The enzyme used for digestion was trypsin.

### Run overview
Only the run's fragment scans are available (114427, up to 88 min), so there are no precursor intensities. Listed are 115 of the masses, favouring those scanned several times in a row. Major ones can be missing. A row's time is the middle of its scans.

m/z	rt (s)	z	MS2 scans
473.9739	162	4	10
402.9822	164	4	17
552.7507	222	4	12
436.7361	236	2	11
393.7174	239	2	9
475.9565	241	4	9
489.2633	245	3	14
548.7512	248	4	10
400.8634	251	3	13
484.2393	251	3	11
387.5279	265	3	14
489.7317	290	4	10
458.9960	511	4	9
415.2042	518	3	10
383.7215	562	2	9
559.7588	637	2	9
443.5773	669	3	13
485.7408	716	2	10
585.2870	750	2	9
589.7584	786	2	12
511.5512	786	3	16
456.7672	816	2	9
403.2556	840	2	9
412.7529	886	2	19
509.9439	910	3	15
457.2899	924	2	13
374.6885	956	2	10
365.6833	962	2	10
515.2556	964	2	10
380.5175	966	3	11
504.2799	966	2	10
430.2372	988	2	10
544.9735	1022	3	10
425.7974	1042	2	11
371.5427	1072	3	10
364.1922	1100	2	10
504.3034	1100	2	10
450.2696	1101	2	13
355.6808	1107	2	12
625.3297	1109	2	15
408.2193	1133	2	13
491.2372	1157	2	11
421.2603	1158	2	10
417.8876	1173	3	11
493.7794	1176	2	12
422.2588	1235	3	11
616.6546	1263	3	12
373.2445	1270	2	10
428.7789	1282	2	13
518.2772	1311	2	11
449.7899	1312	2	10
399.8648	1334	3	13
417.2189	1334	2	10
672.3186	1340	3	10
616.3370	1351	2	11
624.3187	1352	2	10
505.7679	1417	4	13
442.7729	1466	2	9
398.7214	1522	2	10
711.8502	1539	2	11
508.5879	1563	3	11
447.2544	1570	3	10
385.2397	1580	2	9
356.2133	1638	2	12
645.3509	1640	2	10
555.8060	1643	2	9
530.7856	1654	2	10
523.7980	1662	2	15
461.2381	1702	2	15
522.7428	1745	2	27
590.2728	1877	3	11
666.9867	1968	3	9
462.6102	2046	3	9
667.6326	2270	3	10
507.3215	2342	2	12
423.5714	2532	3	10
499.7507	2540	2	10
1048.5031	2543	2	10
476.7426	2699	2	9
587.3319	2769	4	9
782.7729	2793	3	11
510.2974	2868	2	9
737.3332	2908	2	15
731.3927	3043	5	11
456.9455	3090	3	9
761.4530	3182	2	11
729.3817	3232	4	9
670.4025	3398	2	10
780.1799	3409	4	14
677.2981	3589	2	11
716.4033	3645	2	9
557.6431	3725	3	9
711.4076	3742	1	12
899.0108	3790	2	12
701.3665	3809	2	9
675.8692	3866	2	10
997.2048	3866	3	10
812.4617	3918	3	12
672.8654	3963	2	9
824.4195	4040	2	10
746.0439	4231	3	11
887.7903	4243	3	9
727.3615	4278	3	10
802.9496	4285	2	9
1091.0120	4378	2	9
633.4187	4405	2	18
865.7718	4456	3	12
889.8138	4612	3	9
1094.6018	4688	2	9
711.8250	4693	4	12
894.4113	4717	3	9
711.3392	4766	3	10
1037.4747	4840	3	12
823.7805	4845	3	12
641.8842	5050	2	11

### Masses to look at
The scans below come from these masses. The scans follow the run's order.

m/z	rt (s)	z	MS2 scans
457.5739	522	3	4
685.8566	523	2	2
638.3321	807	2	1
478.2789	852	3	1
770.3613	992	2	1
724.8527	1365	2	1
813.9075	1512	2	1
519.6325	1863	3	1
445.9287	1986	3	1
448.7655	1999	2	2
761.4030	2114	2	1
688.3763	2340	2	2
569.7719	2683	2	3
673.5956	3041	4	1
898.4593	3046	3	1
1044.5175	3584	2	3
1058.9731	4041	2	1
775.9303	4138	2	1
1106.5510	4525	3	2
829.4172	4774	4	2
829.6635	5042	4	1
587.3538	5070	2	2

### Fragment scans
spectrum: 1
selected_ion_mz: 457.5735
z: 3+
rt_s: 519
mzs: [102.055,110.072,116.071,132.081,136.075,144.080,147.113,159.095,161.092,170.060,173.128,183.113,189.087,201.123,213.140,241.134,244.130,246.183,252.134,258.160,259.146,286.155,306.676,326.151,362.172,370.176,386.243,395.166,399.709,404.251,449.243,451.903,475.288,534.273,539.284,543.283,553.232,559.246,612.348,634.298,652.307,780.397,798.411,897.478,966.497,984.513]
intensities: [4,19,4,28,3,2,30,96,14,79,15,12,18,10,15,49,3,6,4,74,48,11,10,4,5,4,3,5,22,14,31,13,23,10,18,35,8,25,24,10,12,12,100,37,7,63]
Interpretation: WVTSVGEHAGTVK - firm, 99%
Peak identities: [(798.411, "y8"), (258.160, "a2"), (984.513, "y10"), (897.478, "y9"), (543.283, "y11^2"), (449.243, "y9^2"), (147.113, "y1"), (612.348, "y6"), (475.288, "y5"), (399.709, "y8^2"), (110.072, "H immonium"), (189.087, "int(TS)"), (173.128, "int(VT-CO)"), (161.092, "int(TS-CO)"), (404.251, "y4"), (451.903, "prec-NH3^3"), (183.113, "int(VT-H2O)"), (780.397, "y8-H2O"), (286.155, "b2"), (306.676, "y6^2"), (534.273, "y11-H2O^2"), (201.123, "int(VT)"), (966.497, "y10-H2O"), (246.183, "y2"), (395.166, "int(GEHA)"), (102.055, "E immonium"), (244.130, "int(SVG)"), (386.243, "y4-H2O")]

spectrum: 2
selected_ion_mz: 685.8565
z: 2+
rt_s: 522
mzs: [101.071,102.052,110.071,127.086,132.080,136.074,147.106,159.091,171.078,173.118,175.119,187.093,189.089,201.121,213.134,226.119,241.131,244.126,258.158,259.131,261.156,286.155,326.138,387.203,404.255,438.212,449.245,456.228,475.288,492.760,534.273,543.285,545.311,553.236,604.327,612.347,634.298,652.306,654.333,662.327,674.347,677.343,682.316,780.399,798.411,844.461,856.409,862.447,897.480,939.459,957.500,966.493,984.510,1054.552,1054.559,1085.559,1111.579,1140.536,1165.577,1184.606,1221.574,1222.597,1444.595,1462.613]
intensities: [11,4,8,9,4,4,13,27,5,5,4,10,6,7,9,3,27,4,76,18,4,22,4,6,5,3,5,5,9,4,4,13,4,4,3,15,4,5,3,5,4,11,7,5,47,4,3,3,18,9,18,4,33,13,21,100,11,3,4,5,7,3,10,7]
Same neutral mass as scan 1, in a different charge state and at about the same time. Recurring here: scan 1's y4, y5, y6, y8, y9, y9^2, y10 and y11^2.
Interpretation: WVTSVGEHAGTVK - firm, 99%
Peak identities: [(1085.559, "y11"), (258.158, "a2"), (798.411, "y8"), (984.510, "y10"), (159.091, "W immonium"), (286.155, "b2"), (897.480, "y9"), (612.347, "y6"), (543.285, "y11^2"), (677.343, "prec-NH3^2"), (475.288, "y5"), (110.071, "H immonium"), (189.089, "int(TS)"), (387.203, "b3"), (780.399, "y8-H2O"), (456.228, "b4-H2O"), (449.245, "y9^2"), (404.255, "y4"), (171.078, "int(TS-H2O)"), (966.493, "y10-H2O"), (534.273, "y11-H2O^2"), (492.760, "y10^2")]

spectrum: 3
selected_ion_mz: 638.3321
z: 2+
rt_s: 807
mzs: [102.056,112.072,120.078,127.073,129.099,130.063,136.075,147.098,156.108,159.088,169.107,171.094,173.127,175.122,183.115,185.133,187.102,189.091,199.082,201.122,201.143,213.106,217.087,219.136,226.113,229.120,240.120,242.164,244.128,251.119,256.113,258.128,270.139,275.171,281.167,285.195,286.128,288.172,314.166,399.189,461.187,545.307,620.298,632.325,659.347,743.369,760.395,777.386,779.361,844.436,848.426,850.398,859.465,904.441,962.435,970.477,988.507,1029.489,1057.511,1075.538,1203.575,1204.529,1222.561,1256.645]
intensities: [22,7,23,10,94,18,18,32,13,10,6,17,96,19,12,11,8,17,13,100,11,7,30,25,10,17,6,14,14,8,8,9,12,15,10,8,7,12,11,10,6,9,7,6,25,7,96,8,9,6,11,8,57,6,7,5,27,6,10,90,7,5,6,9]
Interpretation: SLSEVTNEQIR - firm, 99%
Peak identities: [(201.122, "b2"), (173.127, "a2"), (760.395, "y6"), (1075.538, "y9"), (859.465, "y7"), (988.507, "y8"), (659.347, "y5"), (102.056, "E immonium"), (175.122, "y1"), (229.120, "int(EV)"), (183.115, "b2-H2O"), (399.189, "b4-H2O"), (545.307, "y4"), (743.369, "y6-NH3")]

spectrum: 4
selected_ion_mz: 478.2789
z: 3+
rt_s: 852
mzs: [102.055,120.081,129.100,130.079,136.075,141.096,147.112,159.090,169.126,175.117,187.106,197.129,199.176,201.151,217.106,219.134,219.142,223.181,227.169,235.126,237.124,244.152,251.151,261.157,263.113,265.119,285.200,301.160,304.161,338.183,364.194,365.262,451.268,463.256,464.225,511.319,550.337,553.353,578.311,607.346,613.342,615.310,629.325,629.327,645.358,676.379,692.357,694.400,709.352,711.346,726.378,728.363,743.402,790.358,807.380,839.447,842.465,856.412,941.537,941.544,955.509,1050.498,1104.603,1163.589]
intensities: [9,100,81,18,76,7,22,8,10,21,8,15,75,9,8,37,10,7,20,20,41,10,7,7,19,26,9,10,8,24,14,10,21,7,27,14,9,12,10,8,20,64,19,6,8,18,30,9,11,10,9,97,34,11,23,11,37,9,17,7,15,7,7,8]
Interpretation: LLTYVVKPGEANK picked at isotope +1 - firm, 99%
Peak identities: [(129.100, "y1-H2O"), (136.075, "Y immonium"), (615.310, "y6"), (842.465, "y8"), (743.402, "y7"), (147.112, "y1"), (726.378, "y7-NH3"), (102.055, "E immonium"), (941.544, "y9"), (1104.603, "y10"), (261.157, "y2")]

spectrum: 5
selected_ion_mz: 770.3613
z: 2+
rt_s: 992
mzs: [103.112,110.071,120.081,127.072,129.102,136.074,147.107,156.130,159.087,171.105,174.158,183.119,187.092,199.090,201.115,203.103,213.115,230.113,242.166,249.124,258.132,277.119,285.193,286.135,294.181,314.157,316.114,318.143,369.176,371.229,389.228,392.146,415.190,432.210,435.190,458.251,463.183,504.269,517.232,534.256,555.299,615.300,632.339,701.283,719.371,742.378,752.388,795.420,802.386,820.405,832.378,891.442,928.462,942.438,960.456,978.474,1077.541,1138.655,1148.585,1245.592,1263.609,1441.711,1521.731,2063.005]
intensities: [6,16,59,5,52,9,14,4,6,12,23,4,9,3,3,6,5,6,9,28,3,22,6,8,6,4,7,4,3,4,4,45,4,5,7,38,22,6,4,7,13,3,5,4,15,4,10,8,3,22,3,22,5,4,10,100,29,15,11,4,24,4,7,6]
Interpretation: FEDAVSATSQDEIK - firm, 99%
Peak identities: [(978.474, "y9"), (120.081, "F immonium"), (129.102, "y1-H2O"), (392.146, "b3"), (1077.541, "y10"), (249.124, "a2"), (1263.609, "y12"), (820.405, "y7"), (463.183, "b4"), (891.442, "y8"), (277.119, "b2"), (1148.585, "y11"), (435.190, "a4"), (316.114, "int(EDA)"), (504.269, "y4"), (371.229, "y3-H2O"), (1245.592, "y12-H2O"), (615.300, "y5-NH3")]

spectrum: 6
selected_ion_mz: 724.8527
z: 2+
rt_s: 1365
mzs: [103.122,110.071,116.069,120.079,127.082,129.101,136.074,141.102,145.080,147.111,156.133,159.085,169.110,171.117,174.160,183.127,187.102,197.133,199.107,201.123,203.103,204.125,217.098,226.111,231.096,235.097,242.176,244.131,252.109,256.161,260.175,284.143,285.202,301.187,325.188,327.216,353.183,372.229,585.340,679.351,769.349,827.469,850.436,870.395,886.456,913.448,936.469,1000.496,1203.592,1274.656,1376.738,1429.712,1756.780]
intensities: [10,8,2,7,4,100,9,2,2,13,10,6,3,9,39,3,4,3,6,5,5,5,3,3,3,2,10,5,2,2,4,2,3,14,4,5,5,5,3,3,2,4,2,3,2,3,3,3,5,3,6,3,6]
Interpretation: no peptide assigned

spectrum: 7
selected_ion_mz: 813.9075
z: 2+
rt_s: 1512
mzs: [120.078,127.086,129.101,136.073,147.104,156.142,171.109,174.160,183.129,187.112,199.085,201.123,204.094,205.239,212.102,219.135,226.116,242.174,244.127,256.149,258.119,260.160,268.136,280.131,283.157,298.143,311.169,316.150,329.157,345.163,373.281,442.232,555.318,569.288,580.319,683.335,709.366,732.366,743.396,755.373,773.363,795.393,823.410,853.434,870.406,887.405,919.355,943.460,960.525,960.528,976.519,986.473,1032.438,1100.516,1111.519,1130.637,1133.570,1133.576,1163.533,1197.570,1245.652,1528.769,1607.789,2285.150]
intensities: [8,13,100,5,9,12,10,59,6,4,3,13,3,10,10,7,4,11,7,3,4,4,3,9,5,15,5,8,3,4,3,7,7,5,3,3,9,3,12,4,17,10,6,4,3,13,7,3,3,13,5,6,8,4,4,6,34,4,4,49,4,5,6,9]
Interpretation: EVSLPNVNPM[+15.9949]EQPR picked at isotope +1 - fair, 80% / EVSLPNVNPMEQP[+15.9949]R picked at isotope +1 - speculative, 5%
Peak identities for the leading candidate: [(1197.570, "y10"), (1133.570, "y10-CH4SO"), (773.363, "y6"), (298.143, "b3-H2O"), (201.123, "a2"), (887.405, "y7"), (709.366, "y6-CH4SO"), (316.150, "b3"), (823.410, "y7-CH4SO"), (986.473, "y8"), (1100.516, "y9")]

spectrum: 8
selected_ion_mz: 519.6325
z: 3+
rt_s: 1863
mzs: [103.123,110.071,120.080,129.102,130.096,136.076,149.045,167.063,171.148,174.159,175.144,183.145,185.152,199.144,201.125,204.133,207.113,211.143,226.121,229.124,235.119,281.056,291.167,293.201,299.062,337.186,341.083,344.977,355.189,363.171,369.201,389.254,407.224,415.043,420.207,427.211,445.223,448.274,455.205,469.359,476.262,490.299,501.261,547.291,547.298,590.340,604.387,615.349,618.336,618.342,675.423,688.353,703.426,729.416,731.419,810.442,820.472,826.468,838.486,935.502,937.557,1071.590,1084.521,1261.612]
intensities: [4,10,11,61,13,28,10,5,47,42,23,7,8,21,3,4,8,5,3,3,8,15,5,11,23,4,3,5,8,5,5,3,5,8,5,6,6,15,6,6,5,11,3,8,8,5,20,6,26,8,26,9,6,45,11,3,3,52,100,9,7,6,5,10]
Interpretation: PQHLAALPPLVESGK - firm, 99%
Peak identities: [(129.102, "y1-H2O"), (826.468, "y8"), (729.416, "y7"), (618.336, "b6"), (731.419, "b7"), (110.071, "H immonium"), (547.298, "b5"), (703.426, "a7"), (476.262, "b4"), (291.167, "y3"), (420.207, "y4"), (590.340, "a6"), (204.133, "y2"), (501.261, "y5-H2O"), (226.121, "b2")]

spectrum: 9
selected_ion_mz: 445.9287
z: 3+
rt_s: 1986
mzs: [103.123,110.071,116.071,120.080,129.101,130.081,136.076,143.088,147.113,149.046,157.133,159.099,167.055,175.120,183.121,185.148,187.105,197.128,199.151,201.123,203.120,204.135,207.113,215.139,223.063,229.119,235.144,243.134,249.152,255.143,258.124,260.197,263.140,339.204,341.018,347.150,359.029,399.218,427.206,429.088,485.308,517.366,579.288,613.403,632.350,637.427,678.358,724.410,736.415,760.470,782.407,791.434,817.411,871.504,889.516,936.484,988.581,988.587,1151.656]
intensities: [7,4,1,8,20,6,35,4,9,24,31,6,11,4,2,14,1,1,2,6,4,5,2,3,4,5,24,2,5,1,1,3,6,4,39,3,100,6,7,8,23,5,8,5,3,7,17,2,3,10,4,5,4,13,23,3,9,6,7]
Interpretation: ALYVEFKPQLK - firm, 99%
Peak identities: [(136.076, "Y immonium"), (157.133, "a2"), (485.308, "y4"), (889.516, "y7"), (129.101, "y1-H2O"), (871.504, "y7-H2O"), (760.470, "y6"), (147.113, "y1"), (988.581, "y8"), (120.080, "F immonium"), (1151.656, "y9"), (613.403, "y5"), (339.204, "int(PQL)"), (260.197, "y2")]

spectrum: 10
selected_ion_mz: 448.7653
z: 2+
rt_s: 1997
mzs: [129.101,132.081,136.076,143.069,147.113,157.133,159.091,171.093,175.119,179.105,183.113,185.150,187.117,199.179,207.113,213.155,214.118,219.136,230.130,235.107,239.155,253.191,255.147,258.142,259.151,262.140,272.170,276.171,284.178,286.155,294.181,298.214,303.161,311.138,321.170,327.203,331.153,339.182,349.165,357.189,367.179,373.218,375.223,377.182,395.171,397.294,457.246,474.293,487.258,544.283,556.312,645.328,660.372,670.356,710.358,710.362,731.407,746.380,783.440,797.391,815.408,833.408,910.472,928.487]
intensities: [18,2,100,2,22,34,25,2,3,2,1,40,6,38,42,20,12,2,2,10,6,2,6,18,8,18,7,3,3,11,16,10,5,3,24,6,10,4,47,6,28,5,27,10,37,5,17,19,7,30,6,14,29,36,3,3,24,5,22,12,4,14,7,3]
Interpretation: IINVYFK - firm, 99%
Peak identities: [(136.076, "Y immonium"), (199.179, "a2"), (670.356, "y5"), (783.440, "y6"), (147.113, "y1"), (129.101, "y1-H2O"), (457.246, "y3"), (294.181, "y2"), (377.182, "int(NVY)"), (556.312, "y4"), (327.203, "int(INV)"), (276.171, "y2-H2O")]

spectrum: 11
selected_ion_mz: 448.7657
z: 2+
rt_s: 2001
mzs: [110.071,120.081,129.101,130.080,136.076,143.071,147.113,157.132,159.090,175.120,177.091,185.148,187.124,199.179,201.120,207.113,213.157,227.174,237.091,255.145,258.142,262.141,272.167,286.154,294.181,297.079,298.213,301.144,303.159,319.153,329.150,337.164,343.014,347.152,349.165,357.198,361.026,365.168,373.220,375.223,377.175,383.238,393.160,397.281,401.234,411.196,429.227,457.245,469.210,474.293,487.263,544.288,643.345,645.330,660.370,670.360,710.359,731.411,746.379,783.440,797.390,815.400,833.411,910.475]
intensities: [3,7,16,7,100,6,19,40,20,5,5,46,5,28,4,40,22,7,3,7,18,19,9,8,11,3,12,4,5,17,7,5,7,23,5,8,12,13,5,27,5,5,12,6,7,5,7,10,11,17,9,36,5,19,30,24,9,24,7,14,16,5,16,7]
The same precursor as scan 10 and at about the same time. The peaks in common include scan 10's y1, y2, y3, y5 and y6.
Interpretation: IINVYFK - good, 90%
Peak identities: [(136.076, "Y immonium"), (199.179, "a2"), (670.360, "y5"), (147.113, "y1"), (129.101, "y1-H2O"), (783.440, "y6"), (294.181, "y2"), (457.245, "y3"), (120.081, "F immonium"), (227.174, "b2")]

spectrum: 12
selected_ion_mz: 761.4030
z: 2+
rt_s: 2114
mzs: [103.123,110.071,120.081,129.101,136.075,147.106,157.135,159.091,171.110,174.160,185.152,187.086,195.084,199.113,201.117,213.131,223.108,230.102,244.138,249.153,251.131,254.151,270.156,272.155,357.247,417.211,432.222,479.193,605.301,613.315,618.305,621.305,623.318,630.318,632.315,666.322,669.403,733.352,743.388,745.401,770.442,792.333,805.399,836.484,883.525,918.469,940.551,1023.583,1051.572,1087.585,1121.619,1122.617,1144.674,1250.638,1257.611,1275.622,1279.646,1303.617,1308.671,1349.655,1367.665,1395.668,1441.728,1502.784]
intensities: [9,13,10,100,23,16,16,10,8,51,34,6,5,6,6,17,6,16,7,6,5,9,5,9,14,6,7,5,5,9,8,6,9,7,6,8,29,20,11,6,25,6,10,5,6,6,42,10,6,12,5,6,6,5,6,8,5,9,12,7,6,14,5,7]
Interpretation: ALSYM[+15.9949]GLTPNTPLK - firm, 99%
Peak identities: [(129.101, "y1-H2O"), (940.551, "y9"), (669.403, "y6"), (770.442, "y7"), (136.075, "Y immonium"), (157.135, "a2"), (357.247, "y3"), (1087.585, "y10"), (1023.583, "y10-CH4SO"), (272.155, "b3"), (254.151, "b3-H2O"), (417.211, "b4-H2O"), (883.525, "y8"), (1250.638, "y11")]

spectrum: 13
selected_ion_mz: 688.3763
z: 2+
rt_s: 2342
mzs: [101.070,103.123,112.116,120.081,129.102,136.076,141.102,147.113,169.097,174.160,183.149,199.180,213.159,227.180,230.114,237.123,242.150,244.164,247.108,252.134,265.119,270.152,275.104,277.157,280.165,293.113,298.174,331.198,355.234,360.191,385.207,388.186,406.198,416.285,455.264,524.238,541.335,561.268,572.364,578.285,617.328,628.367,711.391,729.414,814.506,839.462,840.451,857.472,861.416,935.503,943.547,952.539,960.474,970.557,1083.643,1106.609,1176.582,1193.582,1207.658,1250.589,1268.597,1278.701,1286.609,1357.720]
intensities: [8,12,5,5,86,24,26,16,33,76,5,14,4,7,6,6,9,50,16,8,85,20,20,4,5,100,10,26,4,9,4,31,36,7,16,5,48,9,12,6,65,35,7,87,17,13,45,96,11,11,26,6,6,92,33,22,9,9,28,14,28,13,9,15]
Interpretation: EYLLQTSPLSPK - firm, 99%
Peak identities: [(293.113, "b2"), (857.472, "y8"), (970.557, "y9"), (729.414, "y7"), (129.102, "y1-H2O"), (265.119, "a2"), (244.164, "y2"), (541.335, "y5"), (840.451, "y8-NH3"), (406.198, "b3"), (628.367, "y6"), (1083.643, "y10"), (388.186, "b3-H2O"), (331.198, "y3"), (136.076, "Y immonium"), (275.104, "b2-H2O"), (147.113, "y1"), (839.462, "y8-H2O"), (298.174, "int(SPL)"), (242.150, "int(LQ)"), (101.070, "Q immonium"), (952.539, "y9-H2O"), (230.114, "int(QT)"), (280.165, "int(SPL-H2O)"), (385.207, "int(SPLS)"), (355.234, "int(LLQ)"), (277.157, "int(YL)")]

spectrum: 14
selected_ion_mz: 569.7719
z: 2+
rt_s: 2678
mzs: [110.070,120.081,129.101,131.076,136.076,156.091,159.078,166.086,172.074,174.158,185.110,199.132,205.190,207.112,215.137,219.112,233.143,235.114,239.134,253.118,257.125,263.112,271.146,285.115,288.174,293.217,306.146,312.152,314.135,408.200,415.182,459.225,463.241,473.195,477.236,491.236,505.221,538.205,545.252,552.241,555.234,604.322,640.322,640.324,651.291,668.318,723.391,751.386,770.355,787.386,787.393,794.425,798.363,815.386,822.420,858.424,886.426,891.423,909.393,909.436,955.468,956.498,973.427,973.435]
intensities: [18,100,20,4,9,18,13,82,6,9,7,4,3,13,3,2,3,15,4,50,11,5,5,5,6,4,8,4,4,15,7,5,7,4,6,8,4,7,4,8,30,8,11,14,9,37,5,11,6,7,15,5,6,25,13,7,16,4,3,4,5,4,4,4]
Interpretation: NGVHM[+15.9949]IFASF - firm, 99%
Peak identities: [(120.081, "F immonium"), (166.086, "y1"), (253.118, "y2"), (668.318, "b6"), (555.234, "b5"), (815.386, "b7"), (110.070, "H immonium"), (886.426, "b8"), (408.200, "b4"), (787.393, "a7"), (640.324, "a6"), (159.078, "int(AS)"), (822.420, "b8-CH4SO"), (751.386, "b7-CH4SO"), (651.291, "b6-NH3"), (306.146, "y3-H2O"), (491.236, "b5-CH4SO"), (604.322, "b6-CH4SO"), (538.205, "b5-NH3"), (858.424, "a8"), (798.363, "b7-NH3"), (172.074, "b2"), (545.252, "int(HM[+15.9949]IF)"), (219.112, "int(FA)")]

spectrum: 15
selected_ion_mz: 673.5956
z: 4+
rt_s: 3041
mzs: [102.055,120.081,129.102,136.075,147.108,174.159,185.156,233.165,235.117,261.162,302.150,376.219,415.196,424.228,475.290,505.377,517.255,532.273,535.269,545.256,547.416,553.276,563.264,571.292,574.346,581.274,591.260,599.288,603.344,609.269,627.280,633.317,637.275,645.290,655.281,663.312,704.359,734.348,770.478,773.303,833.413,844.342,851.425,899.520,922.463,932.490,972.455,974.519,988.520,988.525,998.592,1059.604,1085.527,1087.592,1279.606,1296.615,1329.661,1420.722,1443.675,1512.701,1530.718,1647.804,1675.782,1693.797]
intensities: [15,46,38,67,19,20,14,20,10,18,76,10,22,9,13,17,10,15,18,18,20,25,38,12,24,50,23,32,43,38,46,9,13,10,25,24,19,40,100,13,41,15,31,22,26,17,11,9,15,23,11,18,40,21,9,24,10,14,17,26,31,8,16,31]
Interpretation: RNEEEDAKNPLFSYVEPVVVASAK - firm, 99%
Peak identities: [(770.478, "y8"), (136.075, "Y immonium"), (120.081, "F immonium"), (129.102, "y1-H2O"), (1530.718, "b13"), (1693.797, "b14"), (1512.701, "b13-H2O"), (574.346, "y6"), (1296.615, "b11"), (899.520, "y9"), (1443.675, "b12"), (1675.782, "b14-H2O"), (844.342, "b7"), (102.055, "E immonium"), (475.290, "y5"), (773.303, "b6"), (972.455, "b8"), (998.592, "y10"), (376.219, "y4"), (1279.606, "b11-NH3")]

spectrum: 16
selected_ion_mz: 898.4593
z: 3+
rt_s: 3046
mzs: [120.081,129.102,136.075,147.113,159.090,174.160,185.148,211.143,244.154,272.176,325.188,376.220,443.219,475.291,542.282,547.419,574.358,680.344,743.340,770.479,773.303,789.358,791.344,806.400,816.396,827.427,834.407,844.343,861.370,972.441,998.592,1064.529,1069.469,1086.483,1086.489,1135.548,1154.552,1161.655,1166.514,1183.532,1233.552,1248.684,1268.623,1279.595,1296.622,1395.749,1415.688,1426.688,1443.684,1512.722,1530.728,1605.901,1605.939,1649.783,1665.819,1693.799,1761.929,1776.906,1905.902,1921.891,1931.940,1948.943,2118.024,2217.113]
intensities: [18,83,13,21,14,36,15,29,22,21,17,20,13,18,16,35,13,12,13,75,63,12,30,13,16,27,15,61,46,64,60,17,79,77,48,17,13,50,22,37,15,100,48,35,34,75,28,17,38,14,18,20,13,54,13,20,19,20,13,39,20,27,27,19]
Interpretation: RNEEEDAKNPLFSYVEPVVVASAK picked at isotope +2 - firm, 99%
Peak identities: [(1248.684, "y12"), (129.102, "y1-H2O"), (1069.469, "b9-NH3"), (1086.483, "b9"), (770.479, "y8"), (1395.749, "y13"), (972.441, "b8"), (773.303, "b6"), (844.343, "b7"), (998.592, "y10"), (1161.655, "y11"), (1268.623, "a11"), (1921.891, "b16"), (1443.684, "b12"), (1183.532, "b10"), (1279.595, "b11-NH3"), (1296.622, "b11"), (211.143, "int(PL)"), (1415.688, "a12"), (2118.024, "b18"), (1166.514, "b10-NH3"), (147.113, "y1"), (1693.799, "b14"), (376.220, "y4"), (1605.901, "y15"), (2217.113, "b19"), (1530.728, "b13"), (120.081, "F immonium"), (475.291, "y5"), (325.188, "int(NPL)"), (1426.688, "b12-NH3"), (1512.722, "b13-H2O"), (136.075, "Y immonium"), (574.358, "y6")]

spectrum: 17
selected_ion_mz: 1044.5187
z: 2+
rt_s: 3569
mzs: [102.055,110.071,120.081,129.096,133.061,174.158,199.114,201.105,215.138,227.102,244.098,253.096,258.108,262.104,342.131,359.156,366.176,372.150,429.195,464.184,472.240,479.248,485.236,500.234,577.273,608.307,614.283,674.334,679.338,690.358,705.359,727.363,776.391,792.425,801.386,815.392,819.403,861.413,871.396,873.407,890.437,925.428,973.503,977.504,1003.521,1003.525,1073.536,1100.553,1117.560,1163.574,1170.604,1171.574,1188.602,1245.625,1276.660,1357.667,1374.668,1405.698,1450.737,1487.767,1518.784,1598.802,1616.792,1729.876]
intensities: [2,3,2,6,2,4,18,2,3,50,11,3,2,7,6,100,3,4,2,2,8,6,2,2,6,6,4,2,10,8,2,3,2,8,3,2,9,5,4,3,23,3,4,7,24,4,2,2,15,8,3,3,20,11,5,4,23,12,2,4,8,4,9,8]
Interpretation: NPHDIIEAINAGEIEIPEN - firm, 99%
Peak identities: [(359.156, "y3"), (227.102, "int(PE)"), (1003.521, "b9"), (890.437, "b8"), (1374.668, "b13"), (1188.602, "b11"), (1117.560, "b10"), (1245.625, "b12"), (1616.792, "b15"), (819.403, "b7"), (1729.876, "b16"), (690.358, "b6"), (472.240, "y4"), (262.104, "y2"), (577.273, "b5"), (342.131, "y3-NH3"), (372.150, "int(NAGE)"), (873.407, "b8-NH3"), (366.176, "int(HDI)"), (801.386, "b7-H2O"), (110.071, "H immonium"), (1171.574, "b11-NH3"), (133.061, "y1"), (464.184, "b4"), (429.195, "int(GEIE)"), (705.359, "int(PHDIIE)"), (102.055, "E immonium"), (258.108, "int(AGE)")]

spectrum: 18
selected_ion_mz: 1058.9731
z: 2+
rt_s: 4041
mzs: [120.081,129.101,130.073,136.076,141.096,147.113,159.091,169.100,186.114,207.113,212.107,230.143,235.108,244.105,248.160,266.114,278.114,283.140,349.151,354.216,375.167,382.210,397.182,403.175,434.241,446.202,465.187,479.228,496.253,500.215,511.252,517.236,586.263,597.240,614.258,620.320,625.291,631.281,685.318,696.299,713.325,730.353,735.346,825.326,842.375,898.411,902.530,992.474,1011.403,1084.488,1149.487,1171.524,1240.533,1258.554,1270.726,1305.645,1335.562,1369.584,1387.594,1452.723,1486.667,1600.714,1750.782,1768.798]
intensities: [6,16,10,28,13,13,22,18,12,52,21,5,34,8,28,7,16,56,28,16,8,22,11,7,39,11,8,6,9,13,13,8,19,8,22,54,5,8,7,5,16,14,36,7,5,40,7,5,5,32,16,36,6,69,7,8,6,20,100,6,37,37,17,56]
Interpretation: AYNPANVESSWYDWWTK - firm, 99%
Peak identities: [(1387.594, "y10"), (1258.554, "y9"), (283.140, "int(NPA)"), (1768.798, "y14"), (620.320, "y4"), (207.113, "a2"), (898.411, "y6"), (434.241, "y3"), (1600.714, "y12"), (1486.667, "y11"), (735.346, "y5"), (1171.524, "y8"), (235.108, "b2"), (1084.488, "y7"), (349.151, "b3"), (136.076, "Y immonium"), (248.160, "y2"), (614.258, "b6-NH3"), (159.091, "W immonium"), (382.210, "int(PANV)"), (1369.584, "y10-H2O"), (586.263, "y8^2"), (1750.782, "y14-H2O"), (713.325, "b7-NH3"), (129.101, "y1-H2O"), (278.114, "int(YN)"), (730.353, "b7"), (511.252, "int(PANVE)"), (147.113, "y1"), (500.215, "b5-NH3"), (397.182, "int(NPAN)"), (446.202, "b4"), (631.281, "b6"), (517.236, "b5"), (375.167, "int(YNP)"), (1240.533, "y9-H2O"), (842.375, "b8-NH3")]

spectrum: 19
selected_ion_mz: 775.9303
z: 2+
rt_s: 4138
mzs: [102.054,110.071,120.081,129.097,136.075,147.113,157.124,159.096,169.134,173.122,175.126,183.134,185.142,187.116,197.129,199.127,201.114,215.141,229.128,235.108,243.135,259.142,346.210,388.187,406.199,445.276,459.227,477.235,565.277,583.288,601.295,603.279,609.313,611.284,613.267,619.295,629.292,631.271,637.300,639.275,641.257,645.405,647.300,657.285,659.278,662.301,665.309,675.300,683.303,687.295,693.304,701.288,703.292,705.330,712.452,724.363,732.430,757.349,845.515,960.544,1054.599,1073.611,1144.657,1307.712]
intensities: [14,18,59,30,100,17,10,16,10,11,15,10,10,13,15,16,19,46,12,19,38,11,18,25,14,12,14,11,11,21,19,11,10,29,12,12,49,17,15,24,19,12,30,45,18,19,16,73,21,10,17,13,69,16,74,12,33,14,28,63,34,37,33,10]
Interpretation: ELYALDLSSLVAGAK picked at isotope +1 - firm, 99%
Peak identities: [(136.075, "Y immonium"), (960.544, "y10"), (215.141, "a2"), (243.135, "b2"), (1073.611, "y11"), (732.430, "y8"), (1144.657, "y12"), (845.515, "y9"), (388.187, "b3-H2O"), (346.210, "y4"), (147.113, "y1"), (459.227, "b4-H2O"), (102.054, "a1"), (406.199, "b3"), (645.405, "y7"), (445.276, "y5"), (477.235, "b4"), (1307.712, "y13")]

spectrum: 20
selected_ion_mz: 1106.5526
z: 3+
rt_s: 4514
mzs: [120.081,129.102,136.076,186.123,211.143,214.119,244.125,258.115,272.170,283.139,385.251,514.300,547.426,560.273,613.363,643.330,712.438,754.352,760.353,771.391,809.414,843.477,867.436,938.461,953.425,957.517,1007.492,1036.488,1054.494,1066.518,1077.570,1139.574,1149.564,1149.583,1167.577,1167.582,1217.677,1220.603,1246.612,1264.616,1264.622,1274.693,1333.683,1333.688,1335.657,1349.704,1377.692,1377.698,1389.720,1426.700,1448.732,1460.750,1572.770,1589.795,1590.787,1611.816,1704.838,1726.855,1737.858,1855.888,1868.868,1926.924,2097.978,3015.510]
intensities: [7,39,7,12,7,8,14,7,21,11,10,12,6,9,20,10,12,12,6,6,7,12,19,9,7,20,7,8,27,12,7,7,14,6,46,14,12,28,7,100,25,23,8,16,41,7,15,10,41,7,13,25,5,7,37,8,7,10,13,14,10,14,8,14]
Interpretation: DGKPVSAFHDIPLYADEAN[+0.9840]GIFNMVVEIPR picked at isotope +2 - good, 90%
Peak identities: [(1167.577, "b11"), (1389.720, "y12"), (1590.787, "y14 13C"), (1054.494, "b10"), (1264.622, "b12"), (1460.750, "y13"), (1274.693, "y11"), (272.170, "y2"), (957.517, "y8"), (613.363, "y5"), (1149.564, "b11-H2O"), (1926.924, "b18"), (3015.510, "y27"), (1855.888, "b17"), (843.477, "y7"), (186.123, "int(GK)"), (712.438, "y6"), (1217.677, "y10"), (514.300, "y4"), (1066.518, "y19-NH3^2"), (283.139, "b3-H2O"), (385.251, "y3"), (1726.855, "b16"), (1377.698, "b13"), (560.273, "int(PLYAD)"), (1036.488, "b10-H2O"), (1611.816, "b15"), (1246.612, "b12-H2O"), (1704.838, "y15"), (1589.795, "y14"), (120.081, "F immonium"), (136.076, "Y immonium"), (211.143, "int(IP)"), (1572.770, "y14-NH3")]

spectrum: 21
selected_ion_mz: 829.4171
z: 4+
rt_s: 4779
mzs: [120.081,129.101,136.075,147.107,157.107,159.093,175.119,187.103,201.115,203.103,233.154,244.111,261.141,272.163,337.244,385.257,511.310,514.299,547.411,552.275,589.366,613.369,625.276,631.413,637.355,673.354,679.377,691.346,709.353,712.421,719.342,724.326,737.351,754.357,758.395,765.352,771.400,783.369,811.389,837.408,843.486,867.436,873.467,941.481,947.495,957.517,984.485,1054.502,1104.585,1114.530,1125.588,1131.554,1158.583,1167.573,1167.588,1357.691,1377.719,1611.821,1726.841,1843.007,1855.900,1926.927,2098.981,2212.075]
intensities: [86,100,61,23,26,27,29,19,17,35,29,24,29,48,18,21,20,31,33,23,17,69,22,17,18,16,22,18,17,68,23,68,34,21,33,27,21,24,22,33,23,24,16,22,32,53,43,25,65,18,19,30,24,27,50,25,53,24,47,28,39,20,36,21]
Interpretation: DGKPVSAFHDIPLYADEANGIFNMVVEIPR - firm, 99%
Peak identities: [(120.081, "F immonium"), (613.369, "y5"), (1104.585, "y9"), (136.075, "Y immonium"), (957.517, "y8"), (1377.719, "b13"), (1726.841, "b16"), (1855.900, "b17"), (514.299, "y4"), (175.119, "y1"), (1167.573, "b11"), (157.107, "y1-H2O"), (1357.691, "y24-NH3^2"), (1054.502, "b10"), (1611.821, "b15"), (843.486, "y7"), (385.257, "y3"), (1926.927, "b18")]

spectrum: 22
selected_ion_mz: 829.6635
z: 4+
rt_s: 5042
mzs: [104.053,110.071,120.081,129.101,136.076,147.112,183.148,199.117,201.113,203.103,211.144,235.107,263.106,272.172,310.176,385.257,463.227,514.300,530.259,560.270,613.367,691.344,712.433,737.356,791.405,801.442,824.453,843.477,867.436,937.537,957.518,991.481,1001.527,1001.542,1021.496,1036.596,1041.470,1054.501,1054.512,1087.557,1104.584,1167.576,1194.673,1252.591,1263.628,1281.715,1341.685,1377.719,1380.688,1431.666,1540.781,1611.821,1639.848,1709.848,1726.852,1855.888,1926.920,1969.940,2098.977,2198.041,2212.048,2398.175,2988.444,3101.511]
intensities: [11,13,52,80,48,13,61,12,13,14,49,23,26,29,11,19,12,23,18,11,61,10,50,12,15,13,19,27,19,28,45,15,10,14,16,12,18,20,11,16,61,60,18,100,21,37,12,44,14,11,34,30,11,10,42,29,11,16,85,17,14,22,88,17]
Compared with scan 21, the neutral mass is about 0.99 Da heavier. The peaks in common include that scan's b17, b18, y3, y4, y5, y7, y8 and y9.
Interpretation: DGKPVSAFHDIPLYADEAN[+0.9840]GIFNMVVEIPR - good, 95%
Peak identities: [(2098.977, "b20"), (613.367, "y5"), (1104.584, "y9"), (183.148, "int(IP-CO)"), (1167.576, "b11"), (120.081, "F immonium"), (712.433, "y6"), (211.144, "int(IP)"), (136.076, "Y immonium"), (957.518, "y8"), (1377.719, "b13"), (1726.852, "b16"), (1540.781, "b14"), (1611.821, "b15"), (1855.888, "b17"), (272.172, "y2"), (843.477, "y7"), (235.107, "int(YA)"), (514.300, "y4"), (1054.501, "b10"), (385.257, "y3"), (1041.470, "b20-NH3^2"), (1087.557, "y9-NH3"), (2212.048, "b21"), (110.071, "H immonium"), (463.227, "int(HDIP)"), (1926.920, "b18"), (560.270, "int(PLYAD)"), (104.053, "M immonium")]

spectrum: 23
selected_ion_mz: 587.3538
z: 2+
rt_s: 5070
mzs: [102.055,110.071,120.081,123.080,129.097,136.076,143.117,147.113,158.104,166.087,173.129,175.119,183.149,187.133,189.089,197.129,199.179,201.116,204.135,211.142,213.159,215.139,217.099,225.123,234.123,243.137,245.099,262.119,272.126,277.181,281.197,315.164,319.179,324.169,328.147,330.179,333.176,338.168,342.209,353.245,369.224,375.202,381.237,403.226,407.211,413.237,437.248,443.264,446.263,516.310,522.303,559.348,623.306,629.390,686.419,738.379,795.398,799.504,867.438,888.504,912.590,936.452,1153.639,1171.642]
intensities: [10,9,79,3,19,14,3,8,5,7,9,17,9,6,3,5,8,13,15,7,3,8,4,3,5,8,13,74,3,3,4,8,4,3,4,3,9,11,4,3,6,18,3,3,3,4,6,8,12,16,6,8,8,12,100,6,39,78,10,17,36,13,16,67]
Interpretation: FNIIGLILDR - fair, 80% / NFLLLGLLDR - speculative, 20%
Peak identities for the leading candidate: [(686.419, "y6"), (120.081, "F immonium"), (799.504, "y7"), (262.119, "b2"), (912.590, "y8"), (375.202, "b3"), (175.119, "y1"), (516.310, "y4"), (629.390, "y5"), (234.123, "a2"), (403.226, "y3")]

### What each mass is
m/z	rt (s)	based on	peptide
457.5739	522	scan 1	WVTSVGEHAGTVK
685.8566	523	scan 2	WVTSVGEHAGTVK
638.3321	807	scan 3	SLSEVTNEQIR
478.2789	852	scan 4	LLTYVVKPGEANK picked at isotope +1
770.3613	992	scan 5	FEDAVSATSQDEIK
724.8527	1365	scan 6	unassigned
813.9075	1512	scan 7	EVSLPNVNPM[+15.9949]EQPR picked at isotope +1 (site uncertain)
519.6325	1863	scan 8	PQHLAALPPLVESGK
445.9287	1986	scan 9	ALYVEFKPQLK
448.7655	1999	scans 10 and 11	IINVYFK
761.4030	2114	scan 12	ALSYM[+15.9949]GLTPNTPLK
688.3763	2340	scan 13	EYLLQTSPLSPK
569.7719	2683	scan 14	NGVHM[+15.9949]IFASF
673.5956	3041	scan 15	RNEEEDAKNPLFSYVEPVVVASAK
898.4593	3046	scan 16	RNEEEDAKNPLFSYVEPVVVASAK picked at isotope +2
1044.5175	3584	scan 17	NPHDIIEAINAGEIEIPEN
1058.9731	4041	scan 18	AYNPANVESSWYDWWTK
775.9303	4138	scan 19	ELYALDLSSLVAGAK picked at isotope +1
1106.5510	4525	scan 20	DGKPVSAFHDIPLYADEAN[+0.9840]GIFNMVVEIPR picked at isotope +2
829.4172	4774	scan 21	DGKPVSAFHDIPLYADEANGIFNMVVEIPR
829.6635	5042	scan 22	DGKPVSAFHDIPLYADEAN[+0.9840]GIFNMVVEIPR
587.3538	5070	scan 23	FNIIGLILDR (uncertain)